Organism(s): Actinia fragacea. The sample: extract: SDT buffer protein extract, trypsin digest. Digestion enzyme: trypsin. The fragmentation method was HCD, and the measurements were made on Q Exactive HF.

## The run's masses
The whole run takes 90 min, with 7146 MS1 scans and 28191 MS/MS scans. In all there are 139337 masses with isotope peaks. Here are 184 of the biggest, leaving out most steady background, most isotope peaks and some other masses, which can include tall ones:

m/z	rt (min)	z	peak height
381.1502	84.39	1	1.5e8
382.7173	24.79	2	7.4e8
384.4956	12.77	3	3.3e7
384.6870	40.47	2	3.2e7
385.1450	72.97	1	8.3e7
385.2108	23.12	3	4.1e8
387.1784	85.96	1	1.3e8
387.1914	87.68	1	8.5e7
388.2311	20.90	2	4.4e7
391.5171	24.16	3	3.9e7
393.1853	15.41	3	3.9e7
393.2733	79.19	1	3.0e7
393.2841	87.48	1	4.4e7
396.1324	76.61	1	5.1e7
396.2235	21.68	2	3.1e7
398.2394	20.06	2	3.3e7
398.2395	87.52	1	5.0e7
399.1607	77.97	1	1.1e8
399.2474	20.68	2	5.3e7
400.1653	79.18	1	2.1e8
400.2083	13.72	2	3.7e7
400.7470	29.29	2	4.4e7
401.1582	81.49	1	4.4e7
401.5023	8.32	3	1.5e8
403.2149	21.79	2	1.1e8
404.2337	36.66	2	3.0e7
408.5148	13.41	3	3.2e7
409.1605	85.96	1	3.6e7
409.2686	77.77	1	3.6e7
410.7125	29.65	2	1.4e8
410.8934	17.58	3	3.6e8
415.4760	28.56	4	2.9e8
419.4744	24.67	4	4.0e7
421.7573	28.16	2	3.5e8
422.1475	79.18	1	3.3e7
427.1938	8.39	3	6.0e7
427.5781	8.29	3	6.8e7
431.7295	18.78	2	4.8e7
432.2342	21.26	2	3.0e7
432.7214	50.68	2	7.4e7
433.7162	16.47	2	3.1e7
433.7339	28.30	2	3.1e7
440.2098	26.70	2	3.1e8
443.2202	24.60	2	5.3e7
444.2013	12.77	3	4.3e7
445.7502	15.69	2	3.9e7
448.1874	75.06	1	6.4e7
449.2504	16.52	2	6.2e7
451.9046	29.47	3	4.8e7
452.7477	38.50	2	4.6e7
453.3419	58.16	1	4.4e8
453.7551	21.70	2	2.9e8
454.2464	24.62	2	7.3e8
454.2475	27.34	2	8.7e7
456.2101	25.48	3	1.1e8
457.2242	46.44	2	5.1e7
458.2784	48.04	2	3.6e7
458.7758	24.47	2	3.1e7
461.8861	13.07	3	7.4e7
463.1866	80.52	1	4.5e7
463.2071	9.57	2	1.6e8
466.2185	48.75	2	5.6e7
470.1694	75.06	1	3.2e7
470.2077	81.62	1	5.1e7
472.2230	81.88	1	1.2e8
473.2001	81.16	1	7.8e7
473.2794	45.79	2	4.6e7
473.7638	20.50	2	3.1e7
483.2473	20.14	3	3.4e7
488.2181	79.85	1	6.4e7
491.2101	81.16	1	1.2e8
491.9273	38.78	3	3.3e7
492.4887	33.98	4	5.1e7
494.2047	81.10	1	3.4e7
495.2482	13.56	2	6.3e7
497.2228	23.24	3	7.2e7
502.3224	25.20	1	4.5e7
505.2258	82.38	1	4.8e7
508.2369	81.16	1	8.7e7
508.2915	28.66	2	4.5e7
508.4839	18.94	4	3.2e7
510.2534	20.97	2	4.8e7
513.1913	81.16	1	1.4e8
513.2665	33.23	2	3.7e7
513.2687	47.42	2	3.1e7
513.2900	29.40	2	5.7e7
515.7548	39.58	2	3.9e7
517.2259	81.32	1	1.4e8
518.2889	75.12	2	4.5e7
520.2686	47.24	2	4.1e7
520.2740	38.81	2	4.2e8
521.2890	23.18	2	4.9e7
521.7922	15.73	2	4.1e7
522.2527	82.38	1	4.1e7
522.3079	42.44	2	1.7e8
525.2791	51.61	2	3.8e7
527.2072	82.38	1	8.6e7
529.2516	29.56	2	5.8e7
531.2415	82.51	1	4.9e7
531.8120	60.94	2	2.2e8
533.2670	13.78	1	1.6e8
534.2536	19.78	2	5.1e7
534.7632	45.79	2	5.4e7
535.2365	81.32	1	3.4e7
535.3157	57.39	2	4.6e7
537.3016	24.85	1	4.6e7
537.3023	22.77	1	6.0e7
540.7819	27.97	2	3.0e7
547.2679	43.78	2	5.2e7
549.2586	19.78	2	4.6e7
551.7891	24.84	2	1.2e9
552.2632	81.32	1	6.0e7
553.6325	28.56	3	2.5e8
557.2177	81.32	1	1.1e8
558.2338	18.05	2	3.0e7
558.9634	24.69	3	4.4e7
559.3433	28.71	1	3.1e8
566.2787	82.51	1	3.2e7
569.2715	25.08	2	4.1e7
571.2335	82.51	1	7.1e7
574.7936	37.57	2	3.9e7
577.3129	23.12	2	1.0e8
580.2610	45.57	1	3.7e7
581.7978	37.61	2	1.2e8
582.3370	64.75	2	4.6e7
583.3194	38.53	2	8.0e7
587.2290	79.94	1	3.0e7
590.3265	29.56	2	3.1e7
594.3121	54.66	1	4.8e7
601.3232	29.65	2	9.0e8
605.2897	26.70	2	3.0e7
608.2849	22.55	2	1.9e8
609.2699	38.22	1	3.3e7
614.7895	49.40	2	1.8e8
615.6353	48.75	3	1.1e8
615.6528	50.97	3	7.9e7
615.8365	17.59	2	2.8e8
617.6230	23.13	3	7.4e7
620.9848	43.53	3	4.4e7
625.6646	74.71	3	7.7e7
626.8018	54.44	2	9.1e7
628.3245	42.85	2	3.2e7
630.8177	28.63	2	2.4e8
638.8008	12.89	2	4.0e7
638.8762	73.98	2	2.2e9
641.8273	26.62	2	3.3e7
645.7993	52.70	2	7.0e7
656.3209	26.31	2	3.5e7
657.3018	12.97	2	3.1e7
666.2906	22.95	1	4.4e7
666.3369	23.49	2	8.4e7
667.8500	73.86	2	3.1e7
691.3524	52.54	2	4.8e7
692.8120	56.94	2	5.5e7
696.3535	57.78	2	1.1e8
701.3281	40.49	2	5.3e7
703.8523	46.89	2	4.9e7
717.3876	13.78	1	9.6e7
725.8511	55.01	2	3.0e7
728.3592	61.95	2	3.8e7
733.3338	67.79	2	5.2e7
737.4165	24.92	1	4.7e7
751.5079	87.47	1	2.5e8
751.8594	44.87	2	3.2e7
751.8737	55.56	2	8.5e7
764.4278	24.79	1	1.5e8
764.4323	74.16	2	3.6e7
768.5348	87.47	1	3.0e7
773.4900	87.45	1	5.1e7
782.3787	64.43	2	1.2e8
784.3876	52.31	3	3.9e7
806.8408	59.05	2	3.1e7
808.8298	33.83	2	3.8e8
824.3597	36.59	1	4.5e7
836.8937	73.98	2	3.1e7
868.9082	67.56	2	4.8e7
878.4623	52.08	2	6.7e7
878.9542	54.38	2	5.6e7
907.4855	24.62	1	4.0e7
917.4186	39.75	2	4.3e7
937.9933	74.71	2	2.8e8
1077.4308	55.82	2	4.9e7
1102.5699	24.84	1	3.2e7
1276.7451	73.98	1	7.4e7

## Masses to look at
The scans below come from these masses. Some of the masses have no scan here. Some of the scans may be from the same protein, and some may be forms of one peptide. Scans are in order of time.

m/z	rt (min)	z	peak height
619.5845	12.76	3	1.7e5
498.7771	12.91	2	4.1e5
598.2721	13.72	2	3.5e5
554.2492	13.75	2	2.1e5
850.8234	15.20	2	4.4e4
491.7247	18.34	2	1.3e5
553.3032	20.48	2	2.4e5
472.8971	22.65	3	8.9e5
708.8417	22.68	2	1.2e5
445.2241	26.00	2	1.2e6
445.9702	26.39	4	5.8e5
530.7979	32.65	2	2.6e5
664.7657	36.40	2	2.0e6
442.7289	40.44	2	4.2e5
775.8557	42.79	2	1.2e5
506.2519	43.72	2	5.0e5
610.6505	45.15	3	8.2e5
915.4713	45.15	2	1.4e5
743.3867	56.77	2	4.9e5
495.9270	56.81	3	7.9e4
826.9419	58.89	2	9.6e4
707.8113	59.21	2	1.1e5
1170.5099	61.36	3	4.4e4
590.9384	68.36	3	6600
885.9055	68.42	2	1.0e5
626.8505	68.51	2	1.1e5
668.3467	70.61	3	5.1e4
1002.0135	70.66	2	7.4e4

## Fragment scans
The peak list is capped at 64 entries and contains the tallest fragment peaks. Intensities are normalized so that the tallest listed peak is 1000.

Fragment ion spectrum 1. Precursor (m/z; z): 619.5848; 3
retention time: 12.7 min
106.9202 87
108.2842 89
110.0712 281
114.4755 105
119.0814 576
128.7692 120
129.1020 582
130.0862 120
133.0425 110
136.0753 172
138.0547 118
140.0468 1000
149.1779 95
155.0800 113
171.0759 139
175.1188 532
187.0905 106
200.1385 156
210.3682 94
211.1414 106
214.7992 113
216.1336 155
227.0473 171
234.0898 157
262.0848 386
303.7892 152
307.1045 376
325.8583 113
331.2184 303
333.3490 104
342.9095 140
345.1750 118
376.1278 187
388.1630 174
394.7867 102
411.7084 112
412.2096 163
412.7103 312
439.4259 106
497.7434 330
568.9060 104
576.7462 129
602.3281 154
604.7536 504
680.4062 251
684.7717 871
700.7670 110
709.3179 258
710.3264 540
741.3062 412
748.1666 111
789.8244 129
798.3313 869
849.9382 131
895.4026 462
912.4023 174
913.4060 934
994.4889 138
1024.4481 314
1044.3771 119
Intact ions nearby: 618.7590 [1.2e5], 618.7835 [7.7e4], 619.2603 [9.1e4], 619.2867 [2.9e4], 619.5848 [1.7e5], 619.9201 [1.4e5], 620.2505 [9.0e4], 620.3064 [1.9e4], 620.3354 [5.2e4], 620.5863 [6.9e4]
Labelled peaks: 133.0425 is imm(C(cam)); 175.1188 is y1; 234.0898 is a2; 262.0848 is b2; 331.2184 is y2; 376.1278 is b3; 388.1630 is int(C[+57.0215]NL); 604.7536 is y11 2+; 684.7717 is y12 2+; 741.3062 is y13 2+; 789.8244 is y14-NH3 2+; 798.3313 is y14 2+
Possible identities:
1. TC[+57.0215]NLC[+57.0215]GGGSC[+57.0215]QDTDRR [90%]
Protein: Metalloendopeptidase (LOC116290999, A0A6P8HE49, Actinia tenebrosa)

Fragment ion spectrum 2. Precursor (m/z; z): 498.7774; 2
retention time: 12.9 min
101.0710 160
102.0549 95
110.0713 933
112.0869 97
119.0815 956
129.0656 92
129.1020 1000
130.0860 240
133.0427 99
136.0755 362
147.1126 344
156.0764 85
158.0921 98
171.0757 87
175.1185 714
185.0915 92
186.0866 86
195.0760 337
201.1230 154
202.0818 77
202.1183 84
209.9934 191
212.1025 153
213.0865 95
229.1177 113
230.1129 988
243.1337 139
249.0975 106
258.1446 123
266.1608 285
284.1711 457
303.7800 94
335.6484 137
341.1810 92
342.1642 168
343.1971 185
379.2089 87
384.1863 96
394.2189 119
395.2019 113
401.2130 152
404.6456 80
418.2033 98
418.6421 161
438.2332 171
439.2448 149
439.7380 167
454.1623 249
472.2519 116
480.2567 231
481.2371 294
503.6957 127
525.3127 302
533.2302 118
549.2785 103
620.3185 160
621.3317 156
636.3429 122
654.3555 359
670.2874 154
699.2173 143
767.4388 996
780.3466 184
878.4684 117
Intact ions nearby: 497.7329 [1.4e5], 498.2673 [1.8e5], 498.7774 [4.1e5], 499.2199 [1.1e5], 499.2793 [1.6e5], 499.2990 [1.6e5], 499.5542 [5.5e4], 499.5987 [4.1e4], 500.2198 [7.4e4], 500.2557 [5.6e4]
Labelled peaks: 101.0710 is imm(Q); 102.0549 is imm(E); 110.0713 is imm(H); 129.1020 is y1-H2O; 130.0860 is y1-NH3; 147.1126 is y1; 202.1183 is a2; 212.1025 is b2-H2O; 213.0865 is b2-NH3; 230.1129 is b2; 266.1608 is y2-H2O; 284.1711 is y2; 343.1971 is b3; 379.2089 is int(LQH); 394.2189 is y3-H2O; 395.2019 is y3-NH3; 439.2448 is y7-H2O 2+; 439.7380 is y7-NH3 2+; 525.3127 is y4; 636.3429 is y5-H2O; 654.3555 is y5; 767.4388 is y6; 878.4684 is y7-NH3
Possible identities:
1. TQLELQHK [99%]
Protein: a variant or close relative of Alpha-N-acetylglucosaminidase (LOC116304740, A0A6P8IWN3, Actinia tenebrosa)

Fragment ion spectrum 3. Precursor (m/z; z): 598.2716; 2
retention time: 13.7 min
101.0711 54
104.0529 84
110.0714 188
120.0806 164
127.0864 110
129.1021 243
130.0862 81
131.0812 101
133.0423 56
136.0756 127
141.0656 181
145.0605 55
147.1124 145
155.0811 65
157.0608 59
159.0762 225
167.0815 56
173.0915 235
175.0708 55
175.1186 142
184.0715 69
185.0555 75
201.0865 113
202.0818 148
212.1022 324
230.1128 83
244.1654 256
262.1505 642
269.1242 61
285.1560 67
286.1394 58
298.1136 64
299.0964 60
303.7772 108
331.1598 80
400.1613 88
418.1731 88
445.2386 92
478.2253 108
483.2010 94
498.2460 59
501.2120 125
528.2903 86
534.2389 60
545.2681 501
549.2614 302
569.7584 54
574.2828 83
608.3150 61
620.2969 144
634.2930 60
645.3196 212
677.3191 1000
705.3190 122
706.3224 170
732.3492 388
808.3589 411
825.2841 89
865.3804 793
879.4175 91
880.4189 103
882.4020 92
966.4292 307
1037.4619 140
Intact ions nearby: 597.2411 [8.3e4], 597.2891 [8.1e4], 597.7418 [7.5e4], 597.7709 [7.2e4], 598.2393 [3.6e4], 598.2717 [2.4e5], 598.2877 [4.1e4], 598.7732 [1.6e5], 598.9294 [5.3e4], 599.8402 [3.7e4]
Labelled peaks: 104.0529 is imm(M); 131.0812 is a2; 141.0656 is b2-H2O; 155.0811 is int(TA-H2O); 159.0762 is b2; 173.0915 is int(TA); 175.1186 is y1; 212.1022 is b3-H2O; 230.1128 is b3; 262.1505 is y2; 331.1598 is b4; 478.2253 is y4; 501.2120 is b6-H2O; 549.2614 is y5; 569.7584 is y12 2+; 620.2969 is y6; 677.3191 is y7; 808.3589 is y8; 865.3804 is y9; 966.4292 is y10; 1037.4619 is y11
Possible identities:
1. GTATGMGAATDSR [99%]
Protein: Protein phosphatase 1 regulatory subunit 12B (LOC116303719, A0A6P8IQ19, Actinia tenebrosa)

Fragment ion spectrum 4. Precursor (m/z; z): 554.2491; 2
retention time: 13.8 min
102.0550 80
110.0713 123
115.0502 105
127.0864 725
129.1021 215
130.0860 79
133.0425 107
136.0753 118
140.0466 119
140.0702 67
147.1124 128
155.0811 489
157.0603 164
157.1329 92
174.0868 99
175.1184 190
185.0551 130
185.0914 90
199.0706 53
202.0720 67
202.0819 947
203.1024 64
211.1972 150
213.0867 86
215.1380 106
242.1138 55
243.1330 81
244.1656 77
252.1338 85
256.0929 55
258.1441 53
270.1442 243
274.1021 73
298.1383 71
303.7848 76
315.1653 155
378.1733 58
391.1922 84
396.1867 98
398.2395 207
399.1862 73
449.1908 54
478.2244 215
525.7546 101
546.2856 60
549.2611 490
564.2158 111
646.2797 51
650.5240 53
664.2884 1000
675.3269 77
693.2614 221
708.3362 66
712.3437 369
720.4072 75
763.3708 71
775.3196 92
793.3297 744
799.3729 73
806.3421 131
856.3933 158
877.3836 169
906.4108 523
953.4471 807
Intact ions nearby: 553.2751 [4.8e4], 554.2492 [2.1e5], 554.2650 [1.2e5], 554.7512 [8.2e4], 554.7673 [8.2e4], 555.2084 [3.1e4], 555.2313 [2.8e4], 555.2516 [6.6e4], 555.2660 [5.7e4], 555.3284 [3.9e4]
Labelled peaks: 102.0550 is imm(E); 174.0868 is a2; 175.1184 is y1; 185.0551 is b2-NH3; 202.0819 is b2; 215.1380 is int(LE-CO); 243.1330 is int(LE); 256.0929 is int(DAS-H2O); 274.1021 is int(DAS); 298.1383 is b3-NH3; 315.1653 is b3; 391.1922 is y3; 478.2244 is y4; 549.2611 is y5; 646.2797 is y6-H2O; 664.2884 is y6; 775.3196 is y7-H2O; 793.3297 is y7; 906.4108 is y8
Possible identities:
1. SNLEDASSER [99%]
Protein: Apolipophorins-like (LOC116289154, A0A6P8H676, Actinia tenebrosa)

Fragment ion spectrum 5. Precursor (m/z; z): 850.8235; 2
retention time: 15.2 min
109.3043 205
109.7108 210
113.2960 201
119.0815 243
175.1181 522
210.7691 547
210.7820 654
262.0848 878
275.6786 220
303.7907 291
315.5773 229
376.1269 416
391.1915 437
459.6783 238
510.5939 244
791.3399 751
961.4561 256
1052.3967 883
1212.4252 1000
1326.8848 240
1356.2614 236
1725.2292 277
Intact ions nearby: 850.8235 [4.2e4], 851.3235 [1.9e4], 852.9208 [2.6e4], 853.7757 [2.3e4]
Compared with scan 1, this peptide measures about 156.10 Da lighter. Shared peaks include that scan's b2, b3 and y1.
Labelled peaks: 175.1181 is y1; 262.0848 is b2; 376.1269 is b3; 391.1915 is y3; 1052.3967 is y10; 1212.4252 is y11
Possible identities:
1. TC[+57.0215]NLC[+57.0215]GGGSC[+57.0215]QDTDR [90%]
Protein: Metalloendopeptidase (LOC116290999, A0A6P8HE49, Actinia tenebrosa)

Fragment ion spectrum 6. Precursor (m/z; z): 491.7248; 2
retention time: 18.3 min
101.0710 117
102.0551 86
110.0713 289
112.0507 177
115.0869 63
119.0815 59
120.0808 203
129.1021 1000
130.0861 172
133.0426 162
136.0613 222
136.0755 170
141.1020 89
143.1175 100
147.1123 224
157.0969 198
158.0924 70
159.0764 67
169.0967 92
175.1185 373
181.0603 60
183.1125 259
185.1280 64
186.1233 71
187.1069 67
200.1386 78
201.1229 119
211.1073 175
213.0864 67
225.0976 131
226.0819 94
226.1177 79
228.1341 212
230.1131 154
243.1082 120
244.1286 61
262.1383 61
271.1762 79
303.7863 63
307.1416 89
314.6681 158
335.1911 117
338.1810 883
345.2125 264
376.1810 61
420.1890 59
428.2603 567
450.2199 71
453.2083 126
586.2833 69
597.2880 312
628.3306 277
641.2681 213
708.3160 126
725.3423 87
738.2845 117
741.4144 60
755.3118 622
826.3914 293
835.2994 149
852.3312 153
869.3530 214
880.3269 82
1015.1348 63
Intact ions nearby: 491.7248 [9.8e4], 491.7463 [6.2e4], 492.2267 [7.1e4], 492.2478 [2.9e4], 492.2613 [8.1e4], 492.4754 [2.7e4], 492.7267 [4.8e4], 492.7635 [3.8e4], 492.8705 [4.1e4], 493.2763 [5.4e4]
Labelled peaks: 136.0755 is imm(Y); 158.0924 is y1-NH3; 175.1185 is y1; 200.1386 is a2; 211.1073 is b2-NH3; 228.1341 is b2; 338.1810 is y2; 453.2083 is y3; 641.2681 is y5; 738.2845 is y6-NH3; 755.3118 is y6; 852.3312 is y7-NH3; 869.3530 is y7
Possible identities:
1. LNNGMDYR [99%]
Protein: U6 snRNA-associated Sm-like protein LSm6 (LOC116296805, A0A6P8I7T4, Actinia tenebrosa)

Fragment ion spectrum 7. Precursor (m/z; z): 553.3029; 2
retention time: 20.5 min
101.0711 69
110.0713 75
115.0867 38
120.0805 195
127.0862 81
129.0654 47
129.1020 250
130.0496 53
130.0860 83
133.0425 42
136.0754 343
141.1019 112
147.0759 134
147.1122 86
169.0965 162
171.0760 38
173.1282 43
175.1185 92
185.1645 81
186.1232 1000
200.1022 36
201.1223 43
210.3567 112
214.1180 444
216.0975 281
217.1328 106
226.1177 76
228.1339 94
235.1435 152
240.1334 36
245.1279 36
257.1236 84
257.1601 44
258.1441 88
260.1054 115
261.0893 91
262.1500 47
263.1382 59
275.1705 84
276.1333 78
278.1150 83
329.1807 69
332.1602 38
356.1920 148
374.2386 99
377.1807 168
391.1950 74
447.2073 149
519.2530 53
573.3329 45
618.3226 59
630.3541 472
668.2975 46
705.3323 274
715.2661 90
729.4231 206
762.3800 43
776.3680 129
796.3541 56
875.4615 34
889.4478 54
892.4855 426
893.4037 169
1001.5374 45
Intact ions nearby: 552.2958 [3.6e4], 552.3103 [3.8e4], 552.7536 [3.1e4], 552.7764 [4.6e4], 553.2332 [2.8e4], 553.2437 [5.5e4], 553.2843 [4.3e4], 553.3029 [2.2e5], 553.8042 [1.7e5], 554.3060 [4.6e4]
Labelled peaks: 101.0711 is imm(Q); 129.0654 is int(GA); 129.1020 is y1-H2O; 130.0860 is y1-NH3; 136.0754 is imm(Y); 147.1122 is y1; 186.1232 is a2; 200.1022 is int(AQ); 214.1180 is b2; 228.1339 is int(QV); 235.1435 is int(VY-CO); 257.1236 is int(GAQ); 257.1601 is y2-H2O; 258.1441 is y2-NH3; 263.1382 is int(VY); 275.1705 is y2; 356.1920 is int(QVQ); 374.2386 is y3; 377.1807 is b3; 391.1950 is int(YVGA); 573.3329 is y5; 630.3541 is y6; 729.4231 is y7; 875.4615 is y8-NH3; 892.4855 is y8
Possible identities:
1. NVYVGAQVQK [99%]
Protein: Dickkopf-related protein 3-like (LOC116298112, A0A6P8I4F2, Actinia tenebrosa)

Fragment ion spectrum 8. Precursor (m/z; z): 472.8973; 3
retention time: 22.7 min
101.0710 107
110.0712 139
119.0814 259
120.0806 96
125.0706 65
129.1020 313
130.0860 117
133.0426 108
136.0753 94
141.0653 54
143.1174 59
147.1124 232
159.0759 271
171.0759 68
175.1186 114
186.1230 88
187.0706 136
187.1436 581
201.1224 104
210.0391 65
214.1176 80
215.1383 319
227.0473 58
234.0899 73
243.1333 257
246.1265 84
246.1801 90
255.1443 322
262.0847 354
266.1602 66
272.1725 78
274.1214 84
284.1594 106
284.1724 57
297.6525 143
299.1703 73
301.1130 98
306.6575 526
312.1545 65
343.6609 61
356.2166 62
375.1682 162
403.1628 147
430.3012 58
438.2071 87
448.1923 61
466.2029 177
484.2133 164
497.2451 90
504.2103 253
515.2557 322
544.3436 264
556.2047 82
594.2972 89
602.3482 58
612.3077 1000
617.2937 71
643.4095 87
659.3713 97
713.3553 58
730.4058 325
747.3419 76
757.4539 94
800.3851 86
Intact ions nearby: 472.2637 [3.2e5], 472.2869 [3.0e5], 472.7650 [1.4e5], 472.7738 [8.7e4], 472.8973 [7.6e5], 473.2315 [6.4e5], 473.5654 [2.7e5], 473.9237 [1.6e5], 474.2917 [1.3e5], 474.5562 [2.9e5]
Labelled peaks: 110.0712 is imm(H); 129.1020 is y1-H2O; 130.0860 is y1-NH3; 133.0426 is imm(C(cam)); 147.1124 is y1; 234.0899 is a2; 262.0847 is b2; 266.1602 is y2-H2O; 284.1724 is y2; 297.6525 is y6-H2O 2+; 306.6575 is y6 2+; 356.2166 is int(LEL); 375.1682 is b3; 403.1628 is int(C[+57.0215]LE); 466.2029 is int(PGSSH); 497.2451 is y5-H2O; 504.2103 is b4; 515.2557 is y5; 594.2972 is y6-H2O; 612.3077 is y6; 617.2937 is b5; 713.3553 is y7; 800.3851 is y8
Possible identities:
1. TC[+57.0215]LELSTPGSSHK [99%]
Protein: Apolipophorins-like (LOC116289154, A0A6P8H676, Actinia tenebrosa)

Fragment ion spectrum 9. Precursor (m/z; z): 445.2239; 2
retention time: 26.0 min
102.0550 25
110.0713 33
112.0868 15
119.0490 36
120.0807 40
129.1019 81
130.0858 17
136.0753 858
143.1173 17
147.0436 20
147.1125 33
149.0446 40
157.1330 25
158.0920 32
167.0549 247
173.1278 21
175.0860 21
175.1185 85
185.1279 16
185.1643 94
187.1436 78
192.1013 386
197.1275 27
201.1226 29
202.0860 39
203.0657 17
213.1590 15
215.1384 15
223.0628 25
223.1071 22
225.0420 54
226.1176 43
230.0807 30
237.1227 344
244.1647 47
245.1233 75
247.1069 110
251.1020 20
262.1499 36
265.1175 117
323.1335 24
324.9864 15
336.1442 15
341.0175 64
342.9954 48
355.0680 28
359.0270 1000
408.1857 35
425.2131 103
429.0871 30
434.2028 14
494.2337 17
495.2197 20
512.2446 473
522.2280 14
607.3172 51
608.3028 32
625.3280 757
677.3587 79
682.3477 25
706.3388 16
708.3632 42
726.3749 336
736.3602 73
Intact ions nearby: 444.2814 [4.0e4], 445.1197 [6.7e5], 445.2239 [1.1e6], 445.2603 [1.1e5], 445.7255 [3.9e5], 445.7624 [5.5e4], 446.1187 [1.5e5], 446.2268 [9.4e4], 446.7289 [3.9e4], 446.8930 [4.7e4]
Labelled peaks: no ion series assigned
Possible identities: no peptide assigned

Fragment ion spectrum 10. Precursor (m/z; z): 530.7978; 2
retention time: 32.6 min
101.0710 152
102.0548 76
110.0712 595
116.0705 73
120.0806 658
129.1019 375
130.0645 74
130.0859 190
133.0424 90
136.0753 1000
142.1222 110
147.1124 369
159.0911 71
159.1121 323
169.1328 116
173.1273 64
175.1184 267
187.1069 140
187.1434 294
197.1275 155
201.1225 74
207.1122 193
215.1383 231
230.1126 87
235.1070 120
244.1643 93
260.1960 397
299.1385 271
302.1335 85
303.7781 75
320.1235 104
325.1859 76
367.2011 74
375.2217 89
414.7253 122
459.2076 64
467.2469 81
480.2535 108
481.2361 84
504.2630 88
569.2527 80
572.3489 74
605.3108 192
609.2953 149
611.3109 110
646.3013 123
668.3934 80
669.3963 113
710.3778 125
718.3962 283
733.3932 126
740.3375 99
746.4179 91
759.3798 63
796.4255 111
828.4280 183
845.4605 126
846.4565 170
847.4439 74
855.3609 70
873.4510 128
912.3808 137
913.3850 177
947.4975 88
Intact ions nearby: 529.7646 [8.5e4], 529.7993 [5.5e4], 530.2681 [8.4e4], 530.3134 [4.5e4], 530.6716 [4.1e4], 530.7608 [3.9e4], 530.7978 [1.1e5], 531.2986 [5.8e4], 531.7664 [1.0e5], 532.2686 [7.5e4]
Labelled peaks: 101.0710 is imm(Q); 102.0548 is imm(E); 129.1019 is y1-H2O; 130.0859 is y1-NH3; 147.1124 is y1; 187.1434 is a2; 197.1275 is b2-H2O; 215.1383 is b2; 260.1960 is y2; 325.1859 is b3-H2O; 375.2217 is y3; 414.7253 is y7-H2O 2+; 459.2076 is int(LTED); 504.2630 is y4; 605.3108 is y5; 718.3962 is y6; 846.4565 is y7; 947.4975 is y8
Possible identities:
1. LTQLTEDLK [99%]
Protein: Protein phosphatase 1 regulatory subunit 12B (LOC116303719, A0A6P8IQ19, Actinia tenebrosa)

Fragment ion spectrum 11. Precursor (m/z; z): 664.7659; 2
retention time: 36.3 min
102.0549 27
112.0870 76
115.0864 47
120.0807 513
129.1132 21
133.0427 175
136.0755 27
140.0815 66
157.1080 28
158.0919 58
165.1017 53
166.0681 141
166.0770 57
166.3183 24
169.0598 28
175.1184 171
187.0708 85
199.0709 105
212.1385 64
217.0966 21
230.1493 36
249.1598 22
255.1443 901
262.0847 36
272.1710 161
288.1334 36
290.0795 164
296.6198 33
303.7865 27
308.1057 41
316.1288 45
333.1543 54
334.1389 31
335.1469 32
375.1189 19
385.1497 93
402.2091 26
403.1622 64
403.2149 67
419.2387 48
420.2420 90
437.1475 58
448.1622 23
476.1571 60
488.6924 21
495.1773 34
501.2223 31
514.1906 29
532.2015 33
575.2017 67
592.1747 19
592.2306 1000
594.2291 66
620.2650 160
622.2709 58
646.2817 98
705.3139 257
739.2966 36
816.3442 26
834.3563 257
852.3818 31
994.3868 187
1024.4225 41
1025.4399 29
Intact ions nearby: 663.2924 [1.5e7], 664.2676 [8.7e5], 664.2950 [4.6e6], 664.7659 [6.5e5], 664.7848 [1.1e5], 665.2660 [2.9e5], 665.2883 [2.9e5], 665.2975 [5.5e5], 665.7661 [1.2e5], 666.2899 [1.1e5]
Labelled peaks: no ion series assigned
Possible identities: unknown

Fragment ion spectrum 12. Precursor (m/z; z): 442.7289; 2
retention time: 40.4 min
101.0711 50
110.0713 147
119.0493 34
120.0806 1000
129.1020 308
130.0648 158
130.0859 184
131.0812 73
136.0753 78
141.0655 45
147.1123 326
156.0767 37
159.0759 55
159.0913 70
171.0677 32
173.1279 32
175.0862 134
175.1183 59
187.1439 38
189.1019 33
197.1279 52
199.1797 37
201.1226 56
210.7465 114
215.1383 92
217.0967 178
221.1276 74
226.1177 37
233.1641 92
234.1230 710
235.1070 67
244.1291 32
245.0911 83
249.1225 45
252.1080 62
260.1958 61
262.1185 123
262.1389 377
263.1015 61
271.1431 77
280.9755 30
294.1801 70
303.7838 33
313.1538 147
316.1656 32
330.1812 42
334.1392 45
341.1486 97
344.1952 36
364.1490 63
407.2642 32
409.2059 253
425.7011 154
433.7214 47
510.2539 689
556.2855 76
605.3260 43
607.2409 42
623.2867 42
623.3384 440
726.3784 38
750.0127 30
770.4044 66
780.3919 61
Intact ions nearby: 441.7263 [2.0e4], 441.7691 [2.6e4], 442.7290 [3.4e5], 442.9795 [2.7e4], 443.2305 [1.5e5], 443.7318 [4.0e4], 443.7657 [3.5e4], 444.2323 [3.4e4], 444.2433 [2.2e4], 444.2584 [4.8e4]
Labelled peaks: 120.0806 is imm(F); 129.1020 is y1-H2O; 130.0859 is y1-NH3; 147.1123 is y1; 187.1439 is int(IT-CO); 197.1279 is int(IT-H2O); 215.1383 is int(IT); 221.1276 is int(TF-CO); 234.1230 is a2; 235.1070 is int(FD-CO); 244.1291 is y2-H2O; 245.0911 is b2-NH3; 249.1225 is int(TF); 262.1185 is b2; 262.1389 is y2; 263.1015 is int(FD); 364.1490 is int(TFD); 409.2059 is y3; 433.7214 is prec-H2O 2+; 510.2539 is y4; 605.3260 is y5-H2O; 623.3384 is y5; 770.4044 is y6
Possible identities:
1. NFITFDK [95%]
Protein: Apolipophorins-like (LOC116289154, A0A6P8H676, Actinia tenebrosa)

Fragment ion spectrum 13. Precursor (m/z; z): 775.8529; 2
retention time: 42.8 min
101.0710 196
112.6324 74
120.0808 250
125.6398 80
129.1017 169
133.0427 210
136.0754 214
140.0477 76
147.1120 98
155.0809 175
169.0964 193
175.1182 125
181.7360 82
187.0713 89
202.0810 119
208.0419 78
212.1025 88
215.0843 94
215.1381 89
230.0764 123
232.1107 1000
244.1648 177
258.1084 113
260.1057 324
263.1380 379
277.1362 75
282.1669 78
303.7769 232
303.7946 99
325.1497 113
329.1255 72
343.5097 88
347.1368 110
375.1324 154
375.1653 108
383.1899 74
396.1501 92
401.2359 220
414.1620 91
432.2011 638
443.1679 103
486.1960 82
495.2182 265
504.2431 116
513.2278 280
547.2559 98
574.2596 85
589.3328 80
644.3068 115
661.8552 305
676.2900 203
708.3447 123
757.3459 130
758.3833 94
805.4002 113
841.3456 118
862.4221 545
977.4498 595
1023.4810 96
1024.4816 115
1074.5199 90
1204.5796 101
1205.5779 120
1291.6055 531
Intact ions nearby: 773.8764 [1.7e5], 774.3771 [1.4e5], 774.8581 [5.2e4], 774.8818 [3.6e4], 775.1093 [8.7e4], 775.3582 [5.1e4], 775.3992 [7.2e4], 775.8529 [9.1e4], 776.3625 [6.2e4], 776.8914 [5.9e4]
Labelled peaks: 133.0427 is a1; 136.0754 is imm(Y); 155.0809 is int(GP); 175.1182 is y1; 202.0810 is int(SN); 232.1107 is a2; 260.1057 is b2; 329.1255 is b3-H2O; 347.1368 is b3; 383.1899 is int(IDGP); 432.2011 is y3; 443.1679 is b4-H2O; 574.2596 is b5; 708.3447 is y5; 805.4002 is y6; 862.4221 is y7; 977.4498 is y8; 1204.5796 is y10; 1205.5779 is y10 13C; 1291.6055 is y11
Possible identities:
1. C[+57.0215]VSNIDGPYLPC[+57.0215]R [90%]
Protein: Uncharacterized protein LOC116302509 (LOC116302509, A0A6P8IL43, Actinia tenebrosa)

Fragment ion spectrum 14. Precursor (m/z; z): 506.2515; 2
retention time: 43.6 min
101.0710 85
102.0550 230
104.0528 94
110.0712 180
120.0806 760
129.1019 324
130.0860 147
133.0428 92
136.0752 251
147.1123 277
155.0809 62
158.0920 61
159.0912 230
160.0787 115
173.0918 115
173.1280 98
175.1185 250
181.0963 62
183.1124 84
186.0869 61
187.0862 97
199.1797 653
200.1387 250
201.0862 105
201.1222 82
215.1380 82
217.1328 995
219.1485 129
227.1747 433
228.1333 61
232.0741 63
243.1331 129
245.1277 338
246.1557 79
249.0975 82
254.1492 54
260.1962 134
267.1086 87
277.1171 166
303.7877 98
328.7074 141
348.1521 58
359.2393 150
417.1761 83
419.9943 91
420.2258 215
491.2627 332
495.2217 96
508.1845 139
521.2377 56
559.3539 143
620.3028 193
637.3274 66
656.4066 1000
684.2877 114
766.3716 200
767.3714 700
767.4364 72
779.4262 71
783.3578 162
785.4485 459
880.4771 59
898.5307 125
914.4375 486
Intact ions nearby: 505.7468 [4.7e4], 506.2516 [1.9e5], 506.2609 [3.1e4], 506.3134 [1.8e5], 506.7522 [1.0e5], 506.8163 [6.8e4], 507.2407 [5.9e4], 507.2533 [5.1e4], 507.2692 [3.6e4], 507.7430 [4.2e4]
Labelled peaks: 102.0550 is imm(E); 120.0806 is imm(F); 129.1019 is y1-H2O; 130.0860 is y1-NH3; 133.0428 is imm(C(cam)); 147.1123 is y1; 217.1328 is a2; 245.1277 is b2; 260.1962 is y2; 348.1521 is int(FEA); 420.2258 is y3; 491.2627 is y4; 495.2217 is int(FFEA); 508.1845 is int(FEAC[+57.0215]); 521.2377 is b4; 620.3028 is y5; 767.3714 is y6; 914.4375 is y7
Possible identities:
1. PFFEAC[+57.0215]IK [99%]
Protein: Apolipophorins-like (LOC116289154, A0A6P8H676, Actinia tenebrosa)

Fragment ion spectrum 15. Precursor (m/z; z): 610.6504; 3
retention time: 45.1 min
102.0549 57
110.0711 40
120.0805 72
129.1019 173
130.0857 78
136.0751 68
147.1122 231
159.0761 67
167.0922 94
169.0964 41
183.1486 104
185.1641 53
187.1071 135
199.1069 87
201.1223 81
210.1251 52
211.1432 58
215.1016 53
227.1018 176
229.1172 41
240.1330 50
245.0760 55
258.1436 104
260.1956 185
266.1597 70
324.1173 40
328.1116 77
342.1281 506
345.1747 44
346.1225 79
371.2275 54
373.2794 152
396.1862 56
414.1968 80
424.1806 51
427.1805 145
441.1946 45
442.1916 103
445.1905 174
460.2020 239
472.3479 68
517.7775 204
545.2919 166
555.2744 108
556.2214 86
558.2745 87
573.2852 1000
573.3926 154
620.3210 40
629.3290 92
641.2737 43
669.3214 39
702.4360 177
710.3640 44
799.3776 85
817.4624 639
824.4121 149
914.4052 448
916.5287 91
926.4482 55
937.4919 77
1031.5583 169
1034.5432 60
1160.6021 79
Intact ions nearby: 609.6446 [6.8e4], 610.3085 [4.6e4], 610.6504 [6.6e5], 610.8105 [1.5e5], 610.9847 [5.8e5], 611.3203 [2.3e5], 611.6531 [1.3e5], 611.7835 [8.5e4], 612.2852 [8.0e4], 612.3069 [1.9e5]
Labelled peaks: 102.0549 is imm(E); 129.1019 is y1-H2O; 130.0857 is y1-NH3; 147.1122 is y1; 183.1486 is int(IP-CO); 187.1071 is int(DV-CO); 199.1069 is int(PE-CO); 201.1223 is int(TV); 211.1432 is int(IP); 215.1016 is int(DV); 227.1018 is int(PE); 229.1172 is int(DI); 240.1330 is b2-H2O; 245.0760 is int(ED); 258.1436 is b2; 260.1956 is y2; 324.1173 is int(PED-H2O); 328.1116 is int(DET-H2O); 342.1281 is int(PED); 345.1747 is b3; 346.1225 is int(DET); 373.2794 is y3; 441.1946 is int(PEDV); 442.1916 is b4-H2O; 445.1905 is int(ESDI); 460.2020 is b4; 472.3479 is y4; 545.2919 is a5; 555.2744 is b5-H2O; 556.2214 is int(PEDVD); 573.2852 is b5; 573.3926 is y5; 620.3210 is y11-H2O 2+; 629.3290 is y11 2+; 702.4360 is y6; 799.3776 is b7; 817.4624 is y7; 914.4052 is b8; 916.5287 is y8; 1031.5583 is y9; 1160.6021 is y10
Possible identities:
1. KESDIPEDVDETVIIK [99%]
Protein: Alpha-adducin-like (LOC116296815, A0A6P8HWJ8, Actinia tenebrosa)
Likely interfering peptide: DAPLNTFVTDK, 2+, precursor 610.81. Ions: 710.3640 is y6; 824.4121 is y7; 937.4919 is y8; 1034.5432 is y9

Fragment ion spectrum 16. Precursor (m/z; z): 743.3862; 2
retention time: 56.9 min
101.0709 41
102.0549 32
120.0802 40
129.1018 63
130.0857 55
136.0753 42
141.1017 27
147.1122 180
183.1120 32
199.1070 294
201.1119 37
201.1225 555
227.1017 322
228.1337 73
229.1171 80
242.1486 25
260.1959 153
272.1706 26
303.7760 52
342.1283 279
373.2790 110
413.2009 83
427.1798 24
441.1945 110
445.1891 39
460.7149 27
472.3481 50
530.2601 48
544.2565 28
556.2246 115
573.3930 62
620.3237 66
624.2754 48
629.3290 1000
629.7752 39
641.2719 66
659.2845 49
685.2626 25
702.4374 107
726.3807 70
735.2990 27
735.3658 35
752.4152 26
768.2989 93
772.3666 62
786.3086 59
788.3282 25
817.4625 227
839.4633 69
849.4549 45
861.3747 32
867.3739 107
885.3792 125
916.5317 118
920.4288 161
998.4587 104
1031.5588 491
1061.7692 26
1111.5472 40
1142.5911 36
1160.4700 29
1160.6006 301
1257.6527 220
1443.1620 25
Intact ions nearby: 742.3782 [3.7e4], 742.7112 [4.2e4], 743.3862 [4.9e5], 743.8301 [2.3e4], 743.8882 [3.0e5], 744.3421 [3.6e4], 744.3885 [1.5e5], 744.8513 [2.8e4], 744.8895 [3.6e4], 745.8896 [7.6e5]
Compared with scan 15, this peptide measures about 344.17 Da lighter. Recurring here: scan 15's y4, y5, y6, y7, y8, y9, y10 and y11 2+. Moved by the same mass: scan 15's b5 to 229.1171 (b2 here).
Labelled peaks: 102.0549 is imm(E); 129.1018 is y1-H2O; 130.0857 is y1-NH3; 147.1122 is y1; 199.1070 is int(PE-CO); 201.1225 is a2; 227.1017 is int(PE); 229.1171 is b2; 260.1959 is y2; 342.1283 is int(PED); 373.2790 is y3; 441.1945 is int(PEDV); 445.1891 is int(VDET); 472.3481 is y4; 556.2246 is int(PEDVD); 573.3930 is y5; 620.3237 is y11-H2O 2+; 629.3290 is y11 2+; 685.2626 is int(PEDVDE); 702.4374 is y6; 817.4625 is y7; 916.5317 is y8; 1031.5588 is y9; 1142.5911 is y10-H2O; 1160.6006 is y10; 1257.6527 is y11
Possible identities:
1. DIPEDVDETVIIK [99%]
Protein: Alpha-adducin-like (LOC116296815, A0A6P8HWJ8, Actinia tenebrosa)

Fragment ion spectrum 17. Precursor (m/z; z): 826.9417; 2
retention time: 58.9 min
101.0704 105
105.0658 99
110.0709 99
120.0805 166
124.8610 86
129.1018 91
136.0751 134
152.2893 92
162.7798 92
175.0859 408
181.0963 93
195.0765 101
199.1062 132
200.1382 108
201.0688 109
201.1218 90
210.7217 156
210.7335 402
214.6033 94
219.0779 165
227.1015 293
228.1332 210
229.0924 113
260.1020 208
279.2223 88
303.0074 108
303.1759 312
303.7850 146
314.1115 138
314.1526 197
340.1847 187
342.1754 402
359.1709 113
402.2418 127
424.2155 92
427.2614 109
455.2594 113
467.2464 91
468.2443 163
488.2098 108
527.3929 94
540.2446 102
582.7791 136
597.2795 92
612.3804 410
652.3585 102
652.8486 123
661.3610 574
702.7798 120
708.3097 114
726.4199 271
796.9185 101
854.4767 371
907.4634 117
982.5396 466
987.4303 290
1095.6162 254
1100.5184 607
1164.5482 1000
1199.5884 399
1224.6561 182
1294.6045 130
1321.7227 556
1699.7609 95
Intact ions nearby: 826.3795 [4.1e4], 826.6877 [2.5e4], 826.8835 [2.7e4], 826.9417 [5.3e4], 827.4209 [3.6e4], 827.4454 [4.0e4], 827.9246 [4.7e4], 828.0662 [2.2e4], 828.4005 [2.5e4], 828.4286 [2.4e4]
Labelled peaks: 101.0704 is imm(Q); 201.0688 is b2-H2O; 219.0779 is b2; 303.1759 is y2; 314.1526 is b3-H2O; 340.1847 is int(LPE); 402.2418 is y3; 468.2443 is int(PELQ); 540.2446 is b5-H2O; 612.3804 is y5; 652.3585 is y11-H2O 2+; 652.8486 is y11-NH3 2+; 661.3610 is y11 2+; 726.4199 is y6; 854.4767 is y7; 982.5396 is y8; 1095.6162 is y9; 1224.6561 is y10; 1321.7227 is y11
Possible identities:
1. MSLPELQQNPLVQR [99%]
Protein: Calcineurin subunit B type 1 (LOC116295216, A0A6P8HR40, Actinia tenebrosa)

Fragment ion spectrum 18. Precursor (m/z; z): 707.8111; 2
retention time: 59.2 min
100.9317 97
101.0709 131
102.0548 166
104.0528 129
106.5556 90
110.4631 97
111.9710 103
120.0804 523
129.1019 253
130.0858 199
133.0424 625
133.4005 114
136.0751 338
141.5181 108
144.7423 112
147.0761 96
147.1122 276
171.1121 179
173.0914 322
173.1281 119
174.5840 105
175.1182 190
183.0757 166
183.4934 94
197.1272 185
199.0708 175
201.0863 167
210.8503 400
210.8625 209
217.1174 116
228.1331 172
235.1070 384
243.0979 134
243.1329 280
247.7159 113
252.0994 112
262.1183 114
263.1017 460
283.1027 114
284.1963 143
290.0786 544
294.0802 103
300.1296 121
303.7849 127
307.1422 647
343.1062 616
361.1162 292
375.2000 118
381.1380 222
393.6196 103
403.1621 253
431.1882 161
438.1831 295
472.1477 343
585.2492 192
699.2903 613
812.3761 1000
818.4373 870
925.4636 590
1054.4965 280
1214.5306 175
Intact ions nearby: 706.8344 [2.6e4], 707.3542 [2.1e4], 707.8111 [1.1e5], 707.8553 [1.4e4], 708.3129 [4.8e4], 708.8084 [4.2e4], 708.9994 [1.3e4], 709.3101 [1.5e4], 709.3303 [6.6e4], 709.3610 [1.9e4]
Labelled peaks: 102.0548 is a1; 104.0528 is imm(M); 120.0804 is imm(F); 129.1019 is y1-H2O; 130.0858 is y1-NH3; 133.0424 is imm(C(cam)); 147.1122 is y1; 173.0914 is a2; 183.0757 is b2-H2O; 201.0863 is b2; 228.1331 is int(LN); 243.1329 is int(EI); 262.1183 is int(NF); 290.0786 is int(C[+57.0215]E); 307.1422 is y2; 343.1062 is b3-H2O; 361.1162 is b3; 375.2000 is int(LNF); 403.1621 is int(C[+57.0215]EI); 438.1831 is y3; 472.1477 is b4-H2O; 585.2492 is y4; 699.2903 is y5; 812.3761 is y6; 925.4636 is y7; 1054.4965 is y8; 1214.5306 is y9
Possible identities:
1. EAC[+57.0215]EILNFMC[+57.0215]K [99%]
Protein: Muscle, skeletal receptor tyrosine protein kinase-like isoform X1 (LOC116299835, A0A6P8IEM5, Actinia tenebrosa)

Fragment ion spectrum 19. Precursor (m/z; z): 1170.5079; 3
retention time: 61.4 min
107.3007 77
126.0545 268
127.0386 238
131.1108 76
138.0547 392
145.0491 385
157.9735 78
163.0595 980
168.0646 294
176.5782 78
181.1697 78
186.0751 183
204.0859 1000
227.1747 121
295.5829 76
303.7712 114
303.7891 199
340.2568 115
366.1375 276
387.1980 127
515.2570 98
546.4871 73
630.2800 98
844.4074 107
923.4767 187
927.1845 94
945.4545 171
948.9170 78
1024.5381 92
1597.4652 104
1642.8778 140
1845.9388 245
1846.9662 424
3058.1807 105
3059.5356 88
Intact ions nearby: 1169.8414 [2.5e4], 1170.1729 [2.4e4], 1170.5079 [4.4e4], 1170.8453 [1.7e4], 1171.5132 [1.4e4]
Labelled peaks: 138.0547 is oxonium HexNAc fragment; 168.0646 is oxonium HexNAc-2H2O; 186.0751 is oxonium HexNAc-H2O; 204.0859 is oxonium HexNAc; 227.1747 is b2; 340.2568 is b3; 366.1375 is oxonium HexHexNAc; 387.1980 is y3; 515.2570 is y4; 630.2800 is y5; 844.4074 is y7; 923.4767 is Y1 2+; 945.4545 is y8; 1642.8778 is Y0; 1845.9388 is Y1
Possible identities:
1. ILLMN[+1864.6342]LTTLDQPDR via the M+2 peak [90%]
Protein: Apolipophorins-like (LOC116289154, A0A6P8H676, Actinia tenebrosa)

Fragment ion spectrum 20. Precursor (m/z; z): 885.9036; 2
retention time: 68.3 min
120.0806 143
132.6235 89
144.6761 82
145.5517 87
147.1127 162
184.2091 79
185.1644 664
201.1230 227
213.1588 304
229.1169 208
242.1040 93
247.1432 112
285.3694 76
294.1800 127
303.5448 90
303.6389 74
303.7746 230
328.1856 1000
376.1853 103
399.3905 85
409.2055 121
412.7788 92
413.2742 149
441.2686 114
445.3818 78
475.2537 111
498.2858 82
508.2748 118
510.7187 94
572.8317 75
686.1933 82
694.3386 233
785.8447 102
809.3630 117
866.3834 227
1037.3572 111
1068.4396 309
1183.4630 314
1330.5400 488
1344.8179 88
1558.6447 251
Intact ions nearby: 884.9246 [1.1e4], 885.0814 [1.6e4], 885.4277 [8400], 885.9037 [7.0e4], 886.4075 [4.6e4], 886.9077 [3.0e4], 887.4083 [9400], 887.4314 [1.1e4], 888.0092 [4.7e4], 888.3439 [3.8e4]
Labelled peaks: 120.0806 is imm(F); 147.1127 is y1; 185.1644 is a2; 201.1230 is int(ID-CO); 213.1588 is b2; 229.1169 is int(ID); 294.1800 is y2; 328.1856 is b3; 376.1853 is int(DIF); 409.2055 is y3; 413.2742 is a4; 441.2686 is b4; 508.2748 is y4; 694.3386 is y6; 809.3630 is y7; 866.3834 is y8; 1068.4396 is y10; 1183.4630 is y11; 1330.5400 is y12; 1558.6447 is y14
Possible identities:
1. VIDIFDSDGN[+0.9840]GEVDFK [99%]
Protein: Calcineurin subunit B type 1 (LOC116295216, A0A6P8HR40, Actinia tenebrosa)

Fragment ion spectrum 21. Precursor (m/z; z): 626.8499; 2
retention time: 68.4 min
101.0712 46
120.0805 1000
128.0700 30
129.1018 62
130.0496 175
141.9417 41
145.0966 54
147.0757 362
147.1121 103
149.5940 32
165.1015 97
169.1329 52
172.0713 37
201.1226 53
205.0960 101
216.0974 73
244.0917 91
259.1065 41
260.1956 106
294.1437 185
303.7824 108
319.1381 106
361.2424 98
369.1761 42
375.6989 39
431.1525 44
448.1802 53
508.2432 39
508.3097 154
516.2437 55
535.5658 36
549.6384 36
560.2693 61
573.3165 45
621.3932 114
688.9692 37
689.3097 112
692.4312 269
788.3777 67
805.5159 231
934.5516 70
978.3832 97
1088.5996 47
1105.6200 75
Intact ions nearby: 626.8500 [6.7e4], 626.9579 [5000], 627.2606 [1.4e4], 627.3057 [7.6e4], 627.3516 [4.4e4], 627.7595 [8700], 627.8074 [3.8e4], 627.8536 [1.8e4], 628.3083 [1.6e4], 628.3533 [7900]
Labelled peaks: 120.0805 is imm(F); 129.1018 is y1-H2O; 147.1121 is y1; 172.0713 is int(GN); 205.0960 is b2; 216.0974 is int(NE-CO); 244.0917 is int(NE); 260.1956 is y2; 319.1381 is b3; 361.2424 is y3; 431.1525 is b4-NH3; 448.1802 is b4; 508.3097 is y4; 621.3932 is y5; 692.4312 is y6; 805.5159 is y7; 934.5516 is y8; 1088.5996 is y10-NH3; 1105.6200 is y10
Possible identities:
1. FGNELALFTLK [99%]
Protein: Apolipophorins-like (LOC116289154, A0A6P8H676, Actinia tenebrosa)

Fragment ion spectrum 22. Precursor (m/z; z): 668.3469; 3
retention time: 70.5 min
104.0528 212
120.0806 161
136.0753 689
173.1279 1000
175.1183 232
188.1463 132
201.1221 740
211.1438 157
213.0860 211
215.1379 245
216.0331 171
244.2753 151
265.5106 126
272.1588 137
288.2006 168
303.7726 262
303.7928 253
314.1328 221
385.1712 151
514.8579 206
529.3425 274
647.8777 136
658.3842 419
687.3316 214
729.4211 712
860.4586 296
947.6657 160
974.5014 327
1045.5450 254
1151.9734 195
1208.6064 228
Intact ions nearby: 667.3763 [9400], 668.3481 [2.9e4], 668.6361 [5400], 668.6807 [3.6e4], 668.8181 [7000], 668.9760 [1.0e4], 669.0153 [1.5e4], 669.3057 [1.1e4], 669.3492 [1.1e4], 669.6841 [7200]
Labelled peaks: 104.0528 is imm(M); 136.0753 is imm(Y); 173.1279 is a2; 175.1183 is y1; 201.1221 is b2; 211.1438 is int(PL); 213.0860 is int(PD); 272.1588 is b3; 288.2006 is y2; 314.1328 is int(PDT); 385.1712 is int(APDT); 529.3425 is y4; 658.3842 is y5; 687.3316 is int(PDTPLY); 729.4211 is y6; 860.4586 is y7; 974.5014 is y8; 1045.5450 is y9; 1208.6064 is y10
Possible identities:
1. SIAPDTPLYANMAEQIIR [99%]
Protein: Muscle, skeletal receptor tyrosine protein kinase-like isoform X1 (LOC116299835, A0A6P8IEM5, Actinia tenebrosa)

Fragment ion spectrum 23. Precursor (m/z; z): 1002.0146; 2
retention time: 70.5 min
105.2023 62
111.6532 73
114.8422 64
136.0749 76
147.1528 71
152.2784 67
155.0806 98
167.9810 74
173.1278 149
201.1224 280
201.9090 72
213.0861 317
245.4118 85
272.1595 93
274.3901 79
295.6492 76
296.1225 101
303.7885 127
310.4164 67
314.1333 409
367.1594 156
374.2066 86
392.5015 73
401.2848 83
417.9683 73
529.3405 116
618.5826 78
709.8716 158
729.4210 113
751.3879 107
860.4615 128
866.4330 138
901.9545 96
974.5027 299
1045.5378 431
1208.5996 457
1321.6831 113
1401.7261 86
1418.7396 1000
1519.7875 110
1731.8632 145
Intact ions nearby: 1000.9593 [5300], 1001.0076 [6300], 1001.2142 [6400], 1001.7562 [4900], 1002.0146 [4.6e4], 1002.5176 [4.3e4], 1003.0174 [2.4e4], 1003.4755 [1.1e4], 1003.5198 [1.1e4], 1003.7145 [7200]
The same neutral mass as scan 22, at another charge and at about the same time. The peaks in common include scan 22's b2, b3, y4, y6, y7, y8, y9 and y10.
Labelled peaks: 136.0749 is imm(Y); 173.1278 is a2; 201.1224 is b2; 213.0861 is int(PD); 272.1595 is b3; 296.1225 is int(PDT-H2O); 314.1333 is int(PDT); 374.2066 is int(PLY); 401.2848 is y3; 529.3405 is y4; 709.8716 is y12 2+; 729.4210 is y6; 751.3879 is y13-H2O 2+; 860.4615 is y7; 866.4330 is y15 2+; 901.9545 is y16 2+; 974.5027 is y8; 1045.5378 is y9; 1208.5996 is y10; 1321.6831 is y11; 1418.7396 is y12; 1519.7875 is y13; 1731.8632 is y15
Possible identities:
1. SIAPDTPLYANMAEQIIR [99%]
Protein: Muscle, skeletal receptor tyrosine protein kinase-like isoform X1 (LOC116299835, A0A6P8IEM5, Actinia tenebrosa)

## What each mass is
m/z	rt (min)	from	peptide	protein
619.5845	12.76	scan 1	TC[+57.0215]NLC[+57.0215]GGGSC[+57.0215]QDTDRR	Metalloendopeptidase (A0A6P8HE49)
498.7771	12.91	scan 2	TQLELQHK	a variant or close relative of Alpha-N-acetylglucosaminidase (A0A6P8IWN3)
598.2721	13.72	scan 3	GTATGMGAATDSR	Protein phosphatase 1 regulatory subunit 12B (A0A6P8IQ19)
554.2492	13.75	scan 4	SNLEDASSER	Apolipophorins-like (A0A6P8H676)
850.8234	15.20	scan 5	TC[+57.0215]NLC[+57.0215]GGGSC[+57.0215]QDTDR	Metalloendopeptidase (A0A6P8HE49)
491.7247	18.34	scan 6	LNNGMDYR	U6 snRNA-associated Sm-like protein LSm6 (A0A6P8I7T4)
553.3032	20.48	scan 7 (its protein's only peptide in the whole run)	NVYVGAQVQK	Dickkopf-related protein 3-like (A0A6P8I4F2) (rests on one peptide)
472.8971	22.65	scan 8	TC[+57.0215]LELSTPGSSHK	Apolipophorins-like (A0A6P8H676)
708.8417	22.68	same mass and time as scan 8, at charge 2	TC[+57.0215]LELSTPGSSHK	Apolipophorins-like (A0A6P8H676)
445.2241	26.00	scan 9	not assigned	-
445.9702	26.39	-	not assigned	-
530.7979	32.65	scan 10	LTQLTEDLK	Protein phosphatase 1 regulatory subunit 12B (A0A6P8IQ19)
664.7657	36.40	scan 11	not assigned	-
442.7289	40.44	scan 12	NFITFDK	Apolipophorins-like (A0A6P8H676)
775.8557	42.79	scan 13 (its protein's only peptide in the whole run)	C[+57.0215]VSNIDGPYLPC[+57.0215]R	Uncharacterized protein LOC116302509 (A0A6P8IL43) (rests on one peptide)
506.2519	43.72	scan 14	PFFEAC[+57.0215]IK	Apolipophorins-like (A0A6P8H676)
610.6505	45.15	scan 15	KESDIPEDVDETVIIK	Alpha-adducin-like (A0A6P8HWJ8)
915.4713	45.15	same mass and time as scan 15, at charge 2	KESDIPEDVDETVIIK	Alpha-adducin-like (A0A6P8HWJ8)
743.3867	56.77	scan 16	DIPEDVDETVIIK	Alpha-adducin-like (A0A6P8HWJ8)
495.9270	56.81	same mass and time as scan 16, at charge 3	DIPEDVDETVIIK	Alpha-adducin-like (A0A6P8HWJ8)
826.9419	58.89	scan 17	MSLPELQQNPLVQR	Calcineurin subunit B type 1 (A0A6P8HR40)
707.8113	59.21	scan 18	EAC[+57.0215]EILNFMC[+57.0215]K	Muscle, skeletal receptor tyrosine protein kinase-like isoform X1 (A0A6P8IEM5)
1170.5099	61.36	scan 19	ILLMN[+1864.6342]LTTLDQPDR via the M+2 peak	Apolipophorins-like (A0A6P8H676)
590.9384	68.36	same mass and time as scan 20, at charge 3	VIDIFDSDGN[+0.9840]GEVDFK	Calcineurin subunit B type 1 (A0A6P8HR40)
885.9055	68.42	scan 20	VIDIFDSDGN[+0.9840]GEVDFK	Calcineurin subunit B type 1 (A0A6P8HR40)
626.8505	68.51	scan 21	FGNELALFTLK	Apolipophorins-like (A0A6P8H676)
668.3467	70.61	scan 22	SIAPDTPLYANMAEQIIR	Muscle, skeletal receptor tyrosine protein kinase-like isoform X1 (A0A6P8IEM5)
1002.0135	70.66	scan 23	SIAPDTPLYANMAEQIIR	Muscle, skeletal receptor tyrosine protein kinase-like isoform X1 (A0A6P8IEM5)

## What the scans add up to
- Scans 1 and 5: 2 peptides of Metalloendopeptidase (LOC116290999, A0A6P8HE49, Actinia tenebrosa). These scans cover residues 306-321 of its 347 residues.
- Scans 3 and 10: 2 peptides of Protein phosphatase 1 regulatory subunit 12B (LOC116303719, A0A6P8IQ19, Actinia tenebrosa). These scans cover residues 844-856 and 909-917 of its 948 residues.
- Scans 4, 8, 12, 14, 19 and 21: 6 peptides of Apolipophorins-like (LOC116289154, A0A6P8H676, Actinia tenebrosa). These scans cover residues 276-285, 777-787, 1035-1047, 1049-1062, 2397-2403 and 2602-2609 of its 2919 residues.
- Scans 15 and 16: 2 peptides of Alpha-adducin-like (LOC116296815, A0A6P8HWJ8, Actinia tenebrosa). These scans cover residues 433-448 of its 629 residues.
- Scans 17 and 20: 2 peptides of Calcineurin subunit B type 1 (LOC116295216, A0A6P8HR40, Actinia tenebrosa). These scans cover residues 44-73 of its 170 residues.
- Scans 18, 22 and 23: 2 peptides of Muscle, skeletal receptor tyrosine protein kinase-like isoform X1 (LOC116299835, A0A6P8IEM5, Actinia tenebrosa). These scans cover residues 70-87 and 147-157 of its 356 residues.